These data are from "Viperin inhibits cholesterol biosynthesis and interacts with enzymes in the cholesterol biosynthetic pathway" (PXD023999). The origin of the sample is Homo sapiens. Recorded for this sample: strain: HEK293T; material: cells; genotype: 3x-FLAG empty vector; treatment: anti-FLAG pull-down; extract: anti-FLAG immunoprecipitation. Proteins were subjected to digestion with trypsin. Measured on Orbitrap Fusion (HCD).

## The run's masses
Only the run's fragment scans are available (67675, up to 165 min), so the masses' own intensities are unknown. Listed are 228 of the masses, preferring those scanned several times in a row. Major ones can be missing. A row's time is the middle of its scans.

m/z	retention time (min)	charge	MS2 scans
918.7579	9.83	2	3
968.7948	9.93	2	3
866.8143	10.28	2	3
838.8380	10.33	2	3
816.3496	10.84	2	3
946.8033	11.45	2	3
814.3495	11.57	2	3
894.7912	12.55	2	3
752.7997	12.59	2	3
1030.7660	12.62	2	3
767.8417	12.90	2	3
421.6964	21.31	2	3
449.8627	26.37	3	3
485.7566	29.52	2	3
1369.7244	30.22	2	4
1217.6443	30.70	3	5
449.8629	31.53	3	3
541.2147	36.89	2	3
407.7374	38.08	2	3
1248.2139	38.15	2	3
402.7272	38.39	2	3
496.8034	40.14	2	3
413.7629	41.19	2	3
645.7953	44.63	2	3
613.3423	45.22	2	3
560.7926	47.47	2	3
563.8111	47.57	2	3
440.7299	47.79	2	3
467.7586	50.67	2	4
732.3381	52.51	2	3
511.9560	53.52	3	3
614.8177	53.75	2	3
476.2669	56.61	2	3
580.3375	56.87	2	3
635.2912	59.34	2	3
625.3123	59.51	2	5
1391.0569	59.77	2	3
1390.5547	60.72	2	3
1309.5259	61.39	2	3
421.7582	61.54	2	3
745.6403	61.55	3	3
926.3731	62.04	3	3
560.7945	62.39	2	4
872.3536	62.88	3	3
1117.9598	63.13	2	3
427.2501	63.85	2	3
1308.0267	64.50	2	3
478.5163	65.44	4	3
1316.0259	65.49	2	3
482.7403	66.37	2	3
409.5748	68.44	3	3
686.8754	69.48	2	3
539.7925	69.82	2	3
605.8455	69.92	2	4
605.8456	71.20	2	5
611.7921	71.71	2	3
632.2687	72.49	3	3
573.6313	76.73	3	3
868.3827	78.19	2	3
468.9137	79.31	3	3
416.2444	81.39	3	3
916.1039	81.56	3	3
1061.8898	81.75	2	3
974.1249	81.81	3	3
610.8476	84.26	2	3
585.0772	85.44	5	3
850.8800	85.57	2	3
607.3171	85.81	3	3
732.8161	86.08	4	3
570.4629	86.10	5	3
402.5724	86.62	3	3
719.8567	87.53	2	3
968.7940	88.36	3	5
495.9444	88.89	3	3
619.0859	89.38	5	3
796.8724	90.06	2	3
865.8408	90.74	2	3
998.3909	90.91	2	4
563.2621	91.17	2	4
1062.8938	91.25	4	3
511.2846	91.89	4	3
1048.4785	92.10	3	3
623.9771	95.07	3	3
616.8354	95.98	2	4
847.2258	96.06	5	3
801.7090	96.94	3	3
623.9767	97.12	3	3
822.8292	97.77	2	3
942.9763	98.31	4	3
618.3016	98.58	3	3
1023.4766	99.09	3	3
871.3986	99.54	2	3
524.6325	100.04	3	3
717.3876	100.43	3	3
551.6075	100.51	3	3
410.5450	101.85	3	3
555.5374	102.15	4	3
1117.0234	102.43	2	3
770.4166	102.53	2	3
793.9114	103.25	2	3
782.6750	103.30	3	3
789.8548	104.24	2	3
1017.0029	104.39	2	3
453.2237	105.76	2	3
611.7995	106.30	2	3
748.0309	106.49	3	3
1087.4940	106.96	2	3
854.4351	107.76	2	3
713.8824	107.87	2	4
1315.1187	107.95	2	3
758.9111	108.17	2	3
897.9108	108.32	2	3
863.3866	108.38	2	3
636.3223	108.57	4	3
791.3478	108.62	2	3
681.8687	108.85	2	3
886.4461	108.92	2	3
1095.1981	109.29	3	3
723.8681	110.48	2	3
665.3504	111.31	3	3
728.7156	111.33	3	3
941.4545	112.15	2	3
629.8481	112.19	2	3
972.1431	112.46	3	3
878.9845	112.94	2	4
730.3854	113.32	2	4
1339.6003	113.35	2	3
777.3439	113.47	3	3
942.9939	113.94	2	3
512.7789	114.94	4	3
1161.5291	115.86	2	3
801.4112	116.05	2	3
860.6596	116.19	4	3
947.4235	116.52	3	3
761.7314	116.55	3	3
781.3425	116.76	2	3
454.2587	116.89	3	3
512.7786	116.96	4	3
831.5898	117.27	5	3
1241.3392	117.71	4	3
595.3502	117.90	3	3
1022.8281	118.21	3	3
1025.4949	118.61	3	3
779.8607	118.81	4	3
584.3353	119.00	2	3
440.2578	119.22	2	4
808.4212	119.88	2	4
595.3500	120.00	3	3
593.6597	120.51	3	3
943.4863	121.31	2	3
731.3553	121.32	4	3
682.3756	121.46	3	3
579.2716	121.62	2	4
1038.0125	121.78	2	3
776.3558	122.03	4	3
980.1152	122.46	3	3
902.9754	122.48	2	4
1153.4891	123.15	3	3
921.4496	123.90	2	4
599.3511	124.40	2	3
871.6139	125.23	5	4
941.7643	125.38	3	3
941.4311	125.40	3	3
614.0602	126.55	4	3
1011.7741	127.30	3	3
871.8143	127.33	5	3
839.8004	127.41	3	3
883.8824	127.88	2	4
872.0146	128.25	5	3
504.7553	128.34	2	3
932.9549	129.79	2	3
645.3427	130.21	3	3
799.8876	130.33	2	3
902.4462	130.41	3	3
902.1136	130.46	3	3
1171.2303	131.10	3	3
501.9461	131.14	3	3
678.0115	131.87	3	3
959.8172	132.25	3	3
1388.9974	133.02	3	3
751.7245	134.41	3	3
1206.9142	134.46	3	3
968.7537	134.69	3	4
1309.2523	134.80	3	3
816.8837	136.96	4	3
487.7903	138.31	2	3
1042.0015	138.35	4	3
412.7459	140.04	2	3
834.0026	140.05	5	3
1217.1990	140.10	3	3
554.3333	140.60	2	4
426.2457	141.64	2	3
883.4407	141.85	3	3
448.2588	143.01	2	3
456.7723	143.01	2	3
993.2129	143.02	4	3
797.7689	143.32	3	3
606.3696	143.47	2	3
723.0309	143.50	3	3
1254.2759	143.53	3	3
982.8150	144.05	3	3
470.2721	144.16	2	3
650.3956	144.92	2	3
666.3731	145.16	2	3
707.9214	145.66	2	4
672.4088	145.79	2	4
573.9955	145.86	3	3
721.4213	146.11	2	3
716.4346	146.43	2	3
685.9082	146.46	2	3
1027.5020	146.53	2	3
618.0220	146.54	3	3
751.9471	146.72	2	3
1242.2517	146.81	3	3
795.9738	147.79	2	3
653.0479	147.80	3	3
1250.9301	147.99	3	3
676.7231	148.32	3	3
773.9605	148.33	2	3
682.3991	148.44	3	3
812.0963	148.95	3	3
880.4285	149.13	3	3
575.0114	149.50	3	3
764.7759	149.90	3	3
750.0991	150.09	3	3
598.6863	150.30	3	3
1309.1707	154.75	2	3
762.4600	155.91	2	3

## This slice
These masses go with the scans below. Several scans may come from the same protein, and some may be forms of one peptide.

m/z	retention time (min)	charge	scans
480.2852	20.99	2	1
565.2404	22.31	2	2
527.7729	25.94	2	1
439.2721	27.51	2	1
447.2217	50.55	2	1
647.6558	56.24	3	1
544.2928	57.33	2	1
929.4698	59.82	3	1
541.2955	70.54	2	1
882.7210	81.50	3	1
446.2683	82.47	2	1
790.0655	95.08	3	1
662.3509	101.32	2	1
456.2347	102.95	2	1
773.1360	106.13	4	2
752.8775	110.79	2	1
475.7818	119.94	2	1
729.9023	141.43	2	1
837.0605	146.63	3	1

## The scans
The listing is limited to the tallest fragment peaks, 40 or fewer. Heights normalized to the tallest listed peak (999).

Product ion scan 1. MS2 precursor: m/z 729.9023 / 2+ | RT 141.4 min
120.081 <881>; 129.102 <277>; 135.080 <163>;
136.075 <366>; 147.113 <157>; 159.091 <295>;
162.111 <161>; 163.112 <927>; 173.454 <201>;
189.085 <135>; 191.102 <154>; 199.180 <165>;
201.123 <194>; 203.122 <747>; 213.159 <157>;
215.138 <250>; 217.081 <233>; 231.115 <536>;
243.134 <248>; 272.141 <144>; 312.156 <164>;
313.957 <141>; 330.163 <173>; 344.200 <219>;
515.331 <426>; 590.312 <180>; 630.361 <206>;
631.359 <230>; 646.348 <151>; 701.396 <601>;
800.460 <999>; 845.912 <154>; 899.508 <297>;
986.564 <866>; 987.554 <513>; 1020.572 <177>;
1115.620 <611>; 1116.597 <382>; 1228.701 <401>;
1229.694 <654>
Assignments: y4 515.33, y5 +D 630.36, y6 +A 701.40, y7 +V 800.46, y9 +SV 986.56, y10 +E 1115.62, y11 +L 1228.70, b2 +MV 231.12, b3 +L 344.20, a2 203.12, int. ES-28 189.09, int. VL 213.16, int. LE-28 215.14, int. ES 217.08, int. LE 243.13
First choice: MVLESVVADLLNR
Match probability: 0.99
Lower-ranked matches: none in contention
Protein: Intermembrane lipid transfer protein VPS13C (VPS13C, Q709C8)

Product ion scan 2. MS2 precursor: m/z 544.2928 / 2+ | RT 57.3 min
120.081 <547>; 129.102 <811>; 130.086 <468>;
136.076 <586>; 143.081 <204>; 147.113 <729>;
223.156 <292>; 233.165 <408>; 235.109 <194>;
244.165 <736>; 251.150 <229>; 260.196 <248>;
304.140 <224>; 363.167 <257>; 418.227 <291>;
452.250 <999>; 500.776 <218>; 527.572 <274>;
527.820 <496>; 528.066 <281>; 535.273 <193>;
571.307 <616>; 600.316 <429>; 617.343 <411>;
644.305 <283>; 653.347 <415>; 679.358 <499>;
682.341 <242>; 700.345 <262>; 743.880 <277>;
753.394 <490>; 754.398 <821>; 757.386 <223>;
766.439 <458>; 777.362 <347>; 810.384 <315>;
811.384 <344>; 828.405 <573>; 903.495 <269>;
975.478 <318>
Assignments: y1 +K 147.11, y2 +L 260.20, y5 +ETY 653.35, y6 +I 766.44, y7 +H 903.50, y7(2+) 452.25, y8(2+) +P 500.78, y1-18 129.10, y1-17 130.09, b3-18 304.14, b7-18 810.38, imm(Y) 136.08
First choice: SPHIETYLK
Match probability: 0.99
Lower-ranked matches: none in contention
Protein: Nucleolar GTP-binding protein 2 (GNL2, Q13823)

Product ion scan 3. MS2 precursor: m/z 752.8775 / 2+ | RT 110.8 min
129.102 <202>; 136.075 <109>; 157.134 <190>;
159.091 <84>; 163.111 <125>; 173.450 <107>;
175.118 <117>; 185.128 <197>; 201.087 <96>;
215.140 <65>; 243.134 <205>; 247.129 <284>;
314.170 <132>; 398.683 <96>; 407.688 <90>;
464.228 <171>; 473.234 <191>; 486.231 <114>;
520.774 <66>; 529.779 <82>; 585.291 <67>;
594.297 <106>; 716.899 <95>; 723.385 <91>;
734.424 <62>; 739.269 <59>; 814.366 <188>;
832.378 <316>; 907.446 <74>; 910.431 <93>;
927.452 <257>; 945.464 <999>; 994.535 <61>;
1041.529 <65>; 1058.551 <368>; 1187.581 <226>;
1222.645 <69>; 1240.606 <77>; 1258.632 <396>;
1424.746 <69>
Assignments: y2 +LD 247.13, b5 486.23, b9 832.38, b10 +L 945.46, b10(2+) 473.23, b11 +L 1058.55, b11(2+) 529.78, b12 +E 1187.58, b12(2+) 594.30, b13 +A 1258.63, b9-18 814.37, b9-18(2+) 407.69, b10-18 927.45, b10-18(2+) 464.23, b11-17 1041.53, b11-18(2+) 520.77, b12-18(2+) 585.29, b13-18 1240.61, int. AL-28 157.13, int. AL 185.13, int. EA 201.09, int. TL 215.14, int. LE 243.13, int. LEA 314.17
First choice: KDGNASGTTLLEALD
Match probability: 0.90
Lower-ranked matches: none in contention
Protein: Elongation factor 1-alpha 1 (EEF1A1, P68104) (or a close relative)

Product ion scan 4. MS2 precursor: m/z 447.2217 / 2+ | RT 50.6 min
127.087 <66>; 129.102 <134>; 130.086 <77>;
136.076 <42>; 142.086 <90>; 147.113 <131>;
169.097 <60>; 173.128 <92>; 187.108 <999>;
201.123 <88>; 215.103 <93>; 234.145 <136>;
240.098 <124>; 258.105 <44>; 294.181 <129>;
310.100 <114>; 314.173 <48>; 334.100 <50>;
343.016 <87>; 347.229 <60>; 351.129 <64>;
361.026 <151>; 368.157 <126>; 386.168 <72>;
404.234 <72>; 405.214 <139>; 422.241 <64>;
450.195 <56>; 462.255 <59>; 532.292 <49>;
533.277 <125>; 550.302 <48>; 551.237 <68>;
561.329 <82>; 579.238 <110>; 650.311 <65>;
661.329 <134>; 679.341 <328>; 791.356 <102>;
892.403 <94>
Assignments: y1 +K 147.11, y2 +F 294.18, y3 +Q 422.24, y4 +Q 550.30, y5 +E 679.34, b2 +DV 215.10, y1-18 129.10, y1-17 130.09, y3-17 405.21, y4-17 533.28, y5-18 661.33, a2 187.11, int. EQQ-18 368.16, int. EQQ 386.17
First choice: DVEQQFK
Match probability: 0.99
Lower-ranked matches: none in contention
Protein: DNA replication licensing factor MCM6 (MCM6, Q14566)

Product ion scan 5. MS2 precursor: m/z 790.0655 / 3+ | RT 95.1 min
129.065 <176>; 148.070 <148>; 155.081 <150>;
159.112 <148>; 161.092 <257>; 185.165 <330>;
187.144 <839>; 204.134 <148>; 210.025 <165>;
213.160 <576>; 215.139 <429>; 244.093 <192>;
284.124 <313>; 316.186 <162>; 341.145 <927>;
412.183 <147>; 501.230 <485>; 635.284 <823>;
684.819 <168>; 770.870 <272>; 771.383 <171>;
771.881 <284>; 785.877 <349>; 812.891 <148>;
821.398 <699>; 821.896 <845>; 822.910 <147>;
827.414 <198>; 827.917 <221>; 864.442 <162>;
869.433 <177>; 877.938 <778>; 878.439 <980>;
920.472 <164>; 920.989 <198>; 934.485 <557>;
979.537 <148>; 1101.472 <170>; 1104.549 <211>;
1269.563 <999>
Assignments: y2 +AA 161.09, y6 501.23, b2 +TL 215.14, b3 +T 316.19, b14(2+) 785.88, b15(2+) +A 821.40, b16(2+) +L 877.94, b17(2+) +L 934.49, b21(2+) 1104.55, b16-17(2+) 869.43, a2 187.14, int. GEG 244.09, int. PGE 284.12, int. PGEG 341.15, int. PGEGA 412.18, b15(2+) 13C 821.90, b16(2+) 13C 878.44
First choice: TLTSQDDKPLNYGHALLPGEGAA
Match probability: 0.90
Lower-ranked matches: none in contention
Protein: NF-kappa-B-activating protein (NKAP, Q8N5F7)

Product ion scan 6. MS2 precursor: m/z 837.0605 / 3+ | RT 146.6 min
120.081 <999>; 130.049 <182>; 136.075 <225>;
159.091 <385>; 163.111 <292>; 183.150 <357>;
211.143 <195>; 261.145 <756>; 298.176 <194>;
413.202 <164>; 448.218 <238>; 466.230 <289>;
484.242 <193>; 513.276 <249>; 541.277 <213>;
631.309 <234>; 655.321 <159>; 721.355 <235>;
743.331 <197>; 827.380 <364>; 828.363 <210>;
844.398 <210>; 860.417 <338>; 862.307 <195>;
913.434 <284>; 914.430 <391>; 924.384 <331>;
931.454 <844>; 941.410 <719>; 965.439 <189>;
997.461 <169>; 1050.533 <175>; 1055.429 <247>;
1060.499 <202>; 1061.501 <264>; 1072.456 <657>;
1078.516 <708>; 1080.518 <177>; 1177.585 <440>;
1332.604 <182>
Assignments: y2 +LE 261.15, y12 1332.60, b4 448.22, b8 860.42, b9 +A 931.45, b10 +F 1078.52, b11 +V 1177.59, y1-18 130.05, b7-18 743.33, b9-18 913.43, b9-17 914.43, b10-18 1060.50, b10-17 1061.50, a10 1050.53, int. PI-28 183.15, int. PI 211.14, int. PIS 298.18, int. PDTV 413.20, int. PDTVA 484.24, int. PISGW 541.28, int. PDTVAF 631.31, int. PISGWN 655.32, imm(F) 120.08, imm(Y) 136.08, imm(W) 159.09
First choice: IGYNPDTVAFVPISGWNGDNMLE
Match probability: 0.90
Lower-ranked matches: none in contention
Protein: Elongation factor 1-alpha 1 (EEF1A1, P68104) (or a close relative)

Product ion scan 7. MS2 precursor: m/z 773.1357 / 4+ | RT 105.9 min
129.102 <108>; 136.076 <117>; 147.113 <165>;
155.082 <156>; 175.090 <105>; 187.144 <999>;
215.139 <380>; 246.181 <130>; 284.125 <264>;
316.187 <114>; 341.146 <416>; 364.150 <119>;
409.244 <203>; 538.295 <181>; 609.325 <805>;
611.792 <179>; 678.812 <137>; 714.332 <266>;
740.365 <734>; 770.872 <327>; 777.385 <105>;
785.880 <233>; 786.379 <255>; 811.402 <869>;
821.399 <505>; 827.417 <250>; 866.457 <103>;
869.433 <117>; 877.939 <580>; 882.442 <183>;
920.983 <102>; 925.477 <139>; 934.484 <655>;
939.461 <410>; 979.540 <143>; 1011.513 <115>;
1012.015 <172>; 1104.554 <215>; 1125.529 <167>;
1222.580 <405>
Against scan 5, the neutral mass is about 721.34 Da heavier. Recurring here: that scan's b2, b3, b14(2+), b15(2+), b16(2+), b17(2+) and b21(2+). Moved by the same mass: scan 5's y2 to 882.44 (y8 here), y6 to 1222.58 (y12 here).
Assignments: y1 +K 147.11, y2 +V 246.18, y3 +Y 409.24, y5 +AE 609.33, y6 +M 740.37, y7 +A 811.40, y8 +A 882.44, y9 +G 939.46, y11 +GE 1125.53, y12 +P 1222.58, y12(2+) 611.79, b2 +TL 215.14, b3 +T 316.19, b14(2+) 785.88, b15(2+) +A 821.40, b16(2+) +L 877.94, b17(2+) +L 934.48, b19(2+) +PG 1011.51, b21(2+) +EG 1104.55, y1-18 129.10, b16-17(2+) 869.43, b17-18(2+) 925.48, a2 187.14, int. PG 155.08, int. PGE 284.13, int. PGEG 341.15, int. AEY 364.15, imm(Y) 136.08, b14(2+) 13C 786.38, b19(2+) 13C 1012.02
First choice: TLTSQDDKPLNYGHALLPGEGAAMAEYVK
Match probability: 0.99
Lower-ranked matches: none in contention
Protein: NF-kappa-B-activating protein (NKAP, Q8N5F7)

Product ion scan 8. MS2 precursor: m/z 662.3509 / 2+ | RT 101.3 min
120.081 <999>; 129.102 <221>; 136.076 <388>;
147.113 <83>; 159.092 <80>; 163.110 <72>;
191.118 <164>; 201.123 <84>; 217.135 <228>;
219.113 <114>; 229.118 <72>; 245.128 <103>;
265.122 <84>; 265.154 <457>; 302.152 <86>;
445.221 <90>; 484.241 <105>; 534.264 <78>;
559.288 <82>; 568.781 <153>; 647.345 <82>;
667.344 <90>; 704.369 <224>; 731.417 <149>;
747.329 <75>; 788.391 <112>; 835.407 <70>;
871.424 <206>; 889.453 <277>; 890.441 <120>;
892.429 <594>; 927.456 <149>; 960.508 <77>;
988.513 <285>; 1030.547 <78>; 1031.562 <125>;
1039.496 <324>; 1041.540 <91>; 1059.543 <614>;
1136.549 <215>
Assignments: y2 +FV 265.15, b7 788.39, b8 +T 889.45, b8(2+) 445.22, b9 +V 988.51, b10 +A 1059.54, b5-17 559.29, b8-18 871.42, b10-18 1041.54, a9 960.51, int. AF-28 191.12, int. TV 201.12, int. AF 219.11, int. PDTVA 484.24, imm(F) 120.08, imm(Y) 136.08
First choice: KIGYNPDTVAFV
Match probability: 0.80
Lower-ranked matches: none in contention
Protein: Elongation factor 1-alpha 1 (EEF1A1, P68104) (or a close relative), if the peptide is right

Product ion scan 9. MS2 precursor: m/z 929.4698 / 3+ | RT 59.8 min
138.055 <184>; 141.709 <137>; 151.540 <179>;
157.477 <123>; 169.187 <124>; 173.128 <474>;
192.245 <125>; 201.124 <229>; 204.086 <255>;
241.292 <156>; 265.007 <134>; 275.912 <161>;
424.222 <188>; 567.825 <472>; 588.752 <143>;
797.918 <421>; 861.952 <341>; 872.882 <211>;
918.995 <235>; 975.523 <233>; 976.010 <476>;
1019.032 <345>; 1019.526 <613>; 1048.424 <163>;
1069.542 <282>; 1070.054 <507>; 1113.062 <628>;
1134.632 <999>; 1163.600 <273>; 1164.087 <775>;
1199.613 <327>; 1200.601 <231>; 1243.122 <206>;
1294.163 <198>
Assignments: y10 1134.63, y10(2+) 567.83, y15(2+) 797.92, y16(2+) +Q 861.95, y18(2+) +N(deam)I 976.01, y19(2+) +S 1019.53, y20(2+) +T 1070.05, y22(2+) +TS 1164.09, y23(2+) +A 1199.61, y24(2+) +S 1243.12, b2 +SL 201.12, a2 173.13
First choice: SLTSATSTSN(deam)IQSSASQPPRPQQGQVK
Match probability: 0.65
Lower-ranked matches: SLTSATSTSNIQ(deam)SSASQPPRPQQGQVK (prob. 0.05)
The site of the modification is ambiguous.
Protein: Nucleosome-remodeling factor subunit BPTF (BPTF, Q12830), if the peptide is right

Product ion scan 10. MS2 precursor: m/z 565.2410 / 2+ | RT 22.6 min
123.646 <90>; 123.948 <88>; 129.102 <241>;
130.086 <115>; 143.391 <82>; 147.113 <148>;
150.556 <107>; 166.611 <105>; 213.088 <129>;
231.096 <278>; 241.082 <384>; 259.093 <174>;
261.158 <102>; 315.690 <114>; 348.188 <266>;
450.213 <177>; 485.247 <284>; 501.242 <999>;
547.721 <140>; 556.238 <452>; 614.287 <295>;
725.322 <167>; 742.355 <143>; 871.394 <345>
Assignments: y1 +K 147.11, y2 +N 261.16, y3 +S 348.19, y4 +H 485.25, y5 +E 614.29, y6 +Q 742.36, y7 +E 871.39, b2 +EE 259.09, y1-18 129.10, y1-17 130.09, y6-17 725.32, b2-18 241.08, a2 231.10, p-18(2+) 556.24
First choice: EEEQEHSNK
Match probability: 0.99
Lower-ranked matches: none in contention
Protein: Nucleolar GTP-binding protein 2 (GNL2, Q13823)

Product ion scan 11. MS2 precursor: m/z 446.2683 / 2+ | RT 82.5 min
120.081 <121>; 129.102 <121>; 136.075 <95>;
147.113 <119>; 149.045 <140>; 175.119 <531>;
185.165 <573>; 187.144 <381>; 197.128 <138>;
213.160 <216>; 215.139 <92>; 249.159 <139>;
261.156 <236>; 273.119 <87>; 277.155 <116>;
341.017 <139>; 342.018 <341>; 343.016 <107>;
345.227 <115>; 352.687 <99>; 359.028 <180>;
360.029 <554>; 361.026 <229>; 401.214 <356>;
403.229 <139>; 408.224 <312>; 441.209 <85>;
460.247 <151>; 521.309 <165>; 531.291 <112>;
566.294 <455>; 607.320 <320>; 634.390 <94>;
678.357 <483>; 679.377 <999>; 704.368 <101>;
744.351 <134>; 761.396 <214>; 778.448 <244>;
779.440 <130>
Assignments: y1 +R 175.12, y3 +ID 403.23, y4 +Y 566.29, y5 +I 679.38, y6 +V 778.45, b2 +IV 213.16, y2-17 273.12, a2 185.17, imm(Y) 136.08
First choice: IVIYIDR
Match probability: 0.85
Lower-ranked matches: LVLYIDR (prob. 0.15)
I/L variants: identical fragment masses.
Protein: Tuftelin-interacting protein 11 (TFIP11, Q9UBB9) (or a close relative)
Probably co-isolated: MGPFDVAR, charge 2, m/z 446.72; its peaks: y3 345.23, y5 607.32, y6 704.37, y7 761.40

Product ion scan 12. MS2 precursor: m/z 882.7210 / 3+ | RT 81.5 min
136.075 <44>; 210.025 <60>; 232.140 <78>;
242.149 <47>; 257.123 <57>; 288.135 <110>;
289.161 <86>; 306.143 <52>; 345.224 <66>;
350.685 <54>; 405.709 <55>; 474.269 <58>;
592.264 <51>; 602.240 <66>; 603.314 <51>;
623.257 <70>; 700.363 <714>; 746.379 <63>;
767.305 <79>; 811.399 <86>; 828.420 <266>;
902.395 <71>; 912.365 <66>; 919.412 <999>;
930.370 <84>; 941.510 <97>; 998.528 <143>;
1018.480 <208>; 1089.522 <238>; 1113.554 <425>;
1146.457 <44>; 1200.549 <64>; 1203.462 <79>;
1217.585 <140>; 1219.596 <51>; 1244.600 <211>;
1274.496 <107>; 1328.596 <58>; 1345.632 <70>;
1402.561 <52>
Assignments: y2 +GR 232.14, y3 +I 345.22, y4 +E 474.27, y5 +E 603.31, y6 +P 700.36, y6(2+) 350.69, y7 +Q 828.42, y8 +I 941.51, y9 +G 998.53, y10 +N(deam) 1113.55, y11 +M 1244.60, b5 623.26, b7 +GS 767.31, b8 +Y 930.37, b10 +SE 1146.46, b11 +G 1203.46, b11(2+) 602.24, b12 +A 1274.50, b13 +Q 1402.56, y7-17 811.40, y7-18(2+) 405.71, y22-17(2+) 1200.55, b8-18 912.37, int. IQ 242.15, int. GAQ 257.12, imm(Y) 136.08
First choice: DNQHQGSYSEGAQMN(deam)GIQPEEIGR
Match probability: 0.40
Lower-ranked matches: none in contention
Protein: General vesicular transport factor p115 (USO1, O60763), if the peptide is right

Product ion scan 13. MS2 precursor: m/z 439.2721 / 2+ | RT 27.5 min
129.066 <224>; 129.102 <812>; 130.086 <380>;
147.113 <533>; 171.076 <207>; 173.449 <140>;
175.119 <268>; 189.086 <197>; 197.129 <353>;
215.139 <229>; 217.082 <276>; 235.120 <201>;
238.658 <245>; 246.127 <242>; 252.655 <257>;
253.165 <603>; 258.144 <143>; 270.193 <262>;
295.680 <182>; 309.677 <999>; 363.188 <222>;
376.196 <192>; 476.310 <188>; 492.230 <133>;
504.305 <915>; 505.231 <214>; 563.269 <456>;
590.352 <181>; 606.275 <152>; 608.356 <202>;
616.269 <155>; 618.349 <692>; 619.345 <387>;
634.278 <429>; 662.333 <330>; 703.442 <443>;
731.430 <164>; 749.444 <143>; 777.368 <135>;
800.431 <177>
Assignments: y1 +K 147.11, y5 608.36, b2 +IR 270.19, b4 +PH 504.31, b4(2+) 252.66, b5 +N 618.35, b5(2+) 309.68, b6 +L 731.43, y1-18 129.10, y1-17 130.09, b2-17 253.17, a4 476.31, a5 590.35
First choice: IRPHNLK
Match probability: 0.95
Lower-ranked matches: none in contention
Protein: Nucleolar GTP-binding protein 2 (GNL2, Q13823)

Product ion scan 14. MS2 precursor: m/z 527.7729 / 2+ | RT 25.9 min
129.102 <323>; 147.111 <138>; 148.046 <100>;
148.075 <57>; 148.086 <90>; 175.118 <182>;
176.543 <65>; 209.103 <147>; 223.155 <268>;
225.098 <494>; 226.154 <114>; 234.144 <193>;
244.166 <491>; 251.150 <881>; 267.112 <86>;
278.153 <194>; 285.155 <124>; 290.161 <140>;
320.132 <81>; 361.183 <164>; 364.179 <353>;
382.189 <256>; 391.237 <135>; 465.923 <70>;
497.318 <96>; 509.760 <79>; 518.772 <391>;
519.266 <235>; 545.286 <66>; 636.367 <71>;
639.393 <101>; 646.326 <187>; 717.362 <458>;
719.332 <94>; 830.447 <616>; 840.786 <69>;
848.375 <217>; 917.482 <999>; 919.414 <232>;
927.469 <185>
Assignments: y1 +R 175.12, y5 646.33, y6 +A 717.36, y7 +L 830.45, y8 +S 917.48, b2 +HS 225.10, p-18(2+) 518.77
First choice: HSLATQNQR
Match probability: 0.99
Lower-ranked matches: none in contention
Protein: Integrator complex subunit 14 (INTS14, Q96SY0)

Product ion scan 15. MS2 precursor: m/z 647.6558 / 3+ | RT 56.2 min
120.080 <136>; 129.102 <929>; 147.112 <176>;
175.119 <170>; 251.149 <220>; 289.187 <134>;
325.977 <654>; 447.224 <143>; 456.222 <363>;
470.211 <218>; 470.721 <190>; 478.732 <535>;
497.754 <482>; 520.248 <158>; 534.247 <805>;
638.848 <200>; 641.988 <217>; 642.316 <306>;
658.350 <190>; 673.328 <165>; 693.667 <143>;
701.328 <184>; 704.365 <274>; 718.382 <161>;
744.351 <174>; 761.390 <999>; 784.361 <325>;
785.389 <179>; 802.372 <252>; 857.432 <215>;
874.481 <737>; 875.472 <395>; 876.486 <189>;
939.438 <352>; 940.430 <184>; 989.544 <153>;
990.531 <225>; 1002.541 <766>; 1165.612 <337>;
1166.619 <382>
Assignments: y1 +R 175.12, y4 +QGS 447.22, y7 +GLS 704.37, y8 +G 761.39, y9 +L 874.48, y10 +Q 1002.54, b7 701.33, b8 +T 802.37, b9 +H 939.44, b9(2+) 470.21, b10(2+) +Q 534.25, y8-17 744.35, y9-17 857.43, b8-18 784.36, a7 673.33, p-17(3+) 641.99
First choice: SGDRN(deam)GLTHQLGGLSQGSR
Match probability: 0.80
Lower-ranked matches: none in contention
Protein: NF-kappa-B-activating protein (NKAP, Q8N5F7), if the peptide is right

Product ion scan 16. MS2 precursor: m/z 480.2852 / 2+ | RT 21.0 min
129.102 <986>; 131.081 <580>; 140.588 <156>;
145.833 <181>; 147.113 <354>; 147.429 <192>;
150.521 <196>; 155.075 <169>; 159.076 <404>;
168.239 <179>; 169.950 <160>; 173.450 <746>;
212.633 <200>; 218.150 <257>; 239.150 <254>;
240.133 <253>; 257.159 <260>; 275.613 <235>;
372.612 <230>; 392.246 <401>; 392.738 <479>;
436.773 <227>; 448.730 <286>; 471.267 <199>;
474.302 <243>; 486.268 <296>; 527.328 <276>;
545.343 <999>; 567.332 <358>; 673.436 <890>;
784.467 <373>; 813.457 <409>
Assignments: y1 +K 147.11, y2 +A 218.15, y4 +QK 474.30, y5 +A 545.34, y6 +K 673.44, y8(2+) +AQ 436.77, b2 +SA 159.08, b5 +QKA 486.27, b8 +QKA 813.46, y1-18 129.10, y7-17 784.47, y7-17(2+) 392.74, a2 131.08, int. QK 257.16
First choice: SAQKAQKAK
Match probability: 0.99
Lower-ranked matches: none in contention
Protein: Elongation factor 1-alpha 1 (EEF1A1, P68104) (or a close relative)

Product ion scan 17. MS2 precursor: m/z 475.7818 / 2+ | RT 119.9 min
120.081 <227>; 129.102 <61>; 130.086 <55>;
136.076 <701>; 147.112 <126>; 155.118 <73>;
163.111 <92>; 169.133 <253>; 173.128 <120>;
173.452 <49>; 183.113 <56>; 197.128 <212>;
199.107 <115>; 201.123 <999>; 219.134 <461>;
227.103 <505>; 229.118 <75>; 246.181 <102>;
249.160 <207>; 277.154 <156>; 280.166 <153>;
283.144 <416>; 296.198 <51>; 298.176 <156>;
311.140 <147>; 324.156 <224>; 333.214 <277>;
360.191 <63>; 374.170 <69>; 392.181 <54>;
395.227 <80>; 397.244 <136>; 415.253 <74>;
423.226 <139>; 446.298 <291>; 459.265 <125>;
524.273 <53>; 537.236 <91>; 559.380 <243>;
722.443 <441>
Assignments: y1 +K 147.11, y2 +V 246.18, y4 +SL 446.30, y5 +L 559.38, y6 +Y 722.44, b2 +VE 229.12, b3 +Y 392.18, y1-18 129.10, y1-17 130.09, b3-18 374.17, a2 201.12, imm(Y) 136.08
First choice: VEYLSLVK
Match probability: 0.98
Lower-ranked matches: none in contention
Protein: DNA primase small subunit (PRIM1, P49642)

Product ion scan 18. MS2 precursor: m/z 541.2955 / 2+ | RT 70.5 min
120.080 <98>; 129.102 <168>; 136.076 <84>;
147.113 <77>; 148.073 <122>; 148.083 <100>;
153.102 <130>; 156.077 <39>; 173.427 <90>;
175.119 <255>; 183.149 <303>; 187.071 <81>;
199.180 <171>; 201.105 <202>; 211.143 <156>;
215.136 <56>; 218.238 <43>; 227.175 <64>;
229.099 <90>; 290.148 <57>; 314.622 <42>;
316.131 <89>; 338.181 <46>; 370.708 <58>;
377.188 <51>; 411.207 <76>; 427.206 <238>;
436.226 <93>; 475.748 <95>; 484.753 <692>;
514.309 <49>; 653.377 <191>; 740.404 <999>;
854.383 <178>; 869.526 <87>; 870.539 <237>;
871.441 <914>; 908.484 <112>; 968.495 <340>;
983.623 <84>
Assignments: y1 +R 175.12, y2 +D 290.15, y3 +H 427.21, y5 +LL 653.38, y6 +S 740.40, y6(2+) 370.71, y7 +M 871.44, y7(2+) 436.23, y8 +P 968.50, y8(2+) 484.75, b2 +LP 211.14, y8-18(2+) 475.75, b4-18 411.21, a2 183.15, int. LL-28 199.18, int. PM-28 201.11, int. LL 227.18, int. PM 229.10, int. PMS 316.13
First choice: LPMSLLHDR
Match probability: 0.99
Lower-ranked matches: none in contention
Protein: Nucleolar GTP-binding protein 2 (GNL2, Q13823)

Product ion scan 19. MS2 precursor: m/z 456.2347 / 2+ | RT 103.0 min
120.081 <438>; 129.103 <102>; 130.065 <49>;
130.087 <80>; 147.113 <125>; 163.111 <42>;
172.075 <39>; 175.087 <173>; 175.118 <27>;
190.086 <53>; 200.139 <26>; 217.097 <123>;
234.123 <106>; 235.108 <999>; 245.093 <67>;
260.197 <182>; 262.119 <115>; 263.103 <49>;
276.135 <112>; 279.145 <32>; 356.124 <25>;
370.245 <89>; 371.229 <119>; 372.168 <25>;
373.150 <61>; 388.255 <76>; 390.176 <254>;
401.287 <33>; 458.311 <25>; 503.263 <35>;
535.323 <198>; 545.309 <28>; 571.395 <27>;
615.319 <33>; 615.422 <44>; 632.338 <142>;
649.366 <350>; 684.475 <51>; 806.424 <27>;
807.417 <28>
Assignments: y1 +K 147.11, y2 +L 260.20, y3 +Q 388.26, y4 +F 535.32, y5 +N 649.37, b2 +DF 263.10, y1-18 129.10, y1-17 130.09, y3-18 370.25, y3-17 371.23, y5-17 632.34, b2-18 245.09, a2 235.11, int. FN-28 234.12, int. FN 262.12, int. FQ 276.14, int. NFQ 390.18, int. NFQL 503.26, imm(F) 120.08
First choice: DFNFQLK
Match probability: 0.99
Lower-ranked matches: none in contention
Protein: Phosphatidylserine decarboxylase proenzyme, mitochondrial (PISD, Q9UG56)

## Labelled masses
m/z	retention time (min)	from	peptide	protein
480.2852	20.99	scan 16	SAQKAQKAK	EEF1A1 (or a close relative)
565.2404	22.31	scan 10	EEEQEHSNK	GNL2
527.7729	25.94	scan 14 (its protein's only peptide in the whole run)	HSLATQNQR	INTS14 (rests on one peptide)
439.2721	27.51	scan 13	IRPHNLK	GNL2
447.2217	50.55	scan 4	DVEQQFK	MCM6
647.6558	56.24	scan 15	SGDRN(deam)GLTHQLGGLSQGSR (uncertain)	NKAP, if the peptide is right
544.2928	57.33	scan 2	SPHIETYLK	GNL2
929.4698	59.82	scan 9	SLTSATSTSN(deam)IQSSASQPPRPQQGQVK (uncertain)	BPTF, if the peptide is right
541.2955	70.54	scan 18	LPMSLLHDR	GNL2
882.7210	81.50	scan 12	DNQHQGSYSEGAQMN(deam)GIQPEEIGR (only a guess)	USO1, if the peptide is right
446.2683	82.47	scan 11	IVIYIDR	TFIP11 (or a close relative)
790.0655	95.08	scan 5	TLTSQDDKPLNYGHALLPGEGAA	NKAP
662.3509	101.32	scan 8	KIGYNPDTVAFV (uncertain)	EEF1A1 (or a close relative), if the peptide is right
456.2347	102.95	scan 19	DFNFQLK	PISD
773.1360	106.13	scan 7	TLTSQDDKPLNYGHALLPGEGAAMAEYVK	NKAP
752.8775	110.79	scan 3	KDGNASGTTLLEALD	EEF1A1 (or a close relative)
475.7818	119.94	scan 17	VEYLSLVK	PRIM1
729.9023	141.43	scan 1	MVLESVVADLLNR	VPS13C
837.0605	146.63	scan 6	IGYNPDTVAFVPISGWNGDNMLE	EEF1A1 (or a close relative)

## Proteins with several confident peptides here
- Scans 2, 10, 13 and 18: 4 peptides of Nucleolar GTP-binding protein 2 (GNL2, Q13823). These scans cover residues 116-131, 234-242 and 664-672 of its 731 residues.
- Scans 3, 6 and 16: 3 peptides of Elongation factor 1-alpha 1 (EEF1A1, P68104). These scans cover residues 181-203, 219-233 and 454-462 of its 462 residues. Each could also come from a close relative. Scan 8 may belong here too.
- Scans 5 and 7: 2 peptides of NF-kappa-B-activating protein (NKAP, Q8N5F7). These scans cover residues 298-326 of its 415 residues. Scan 15 may belong here too.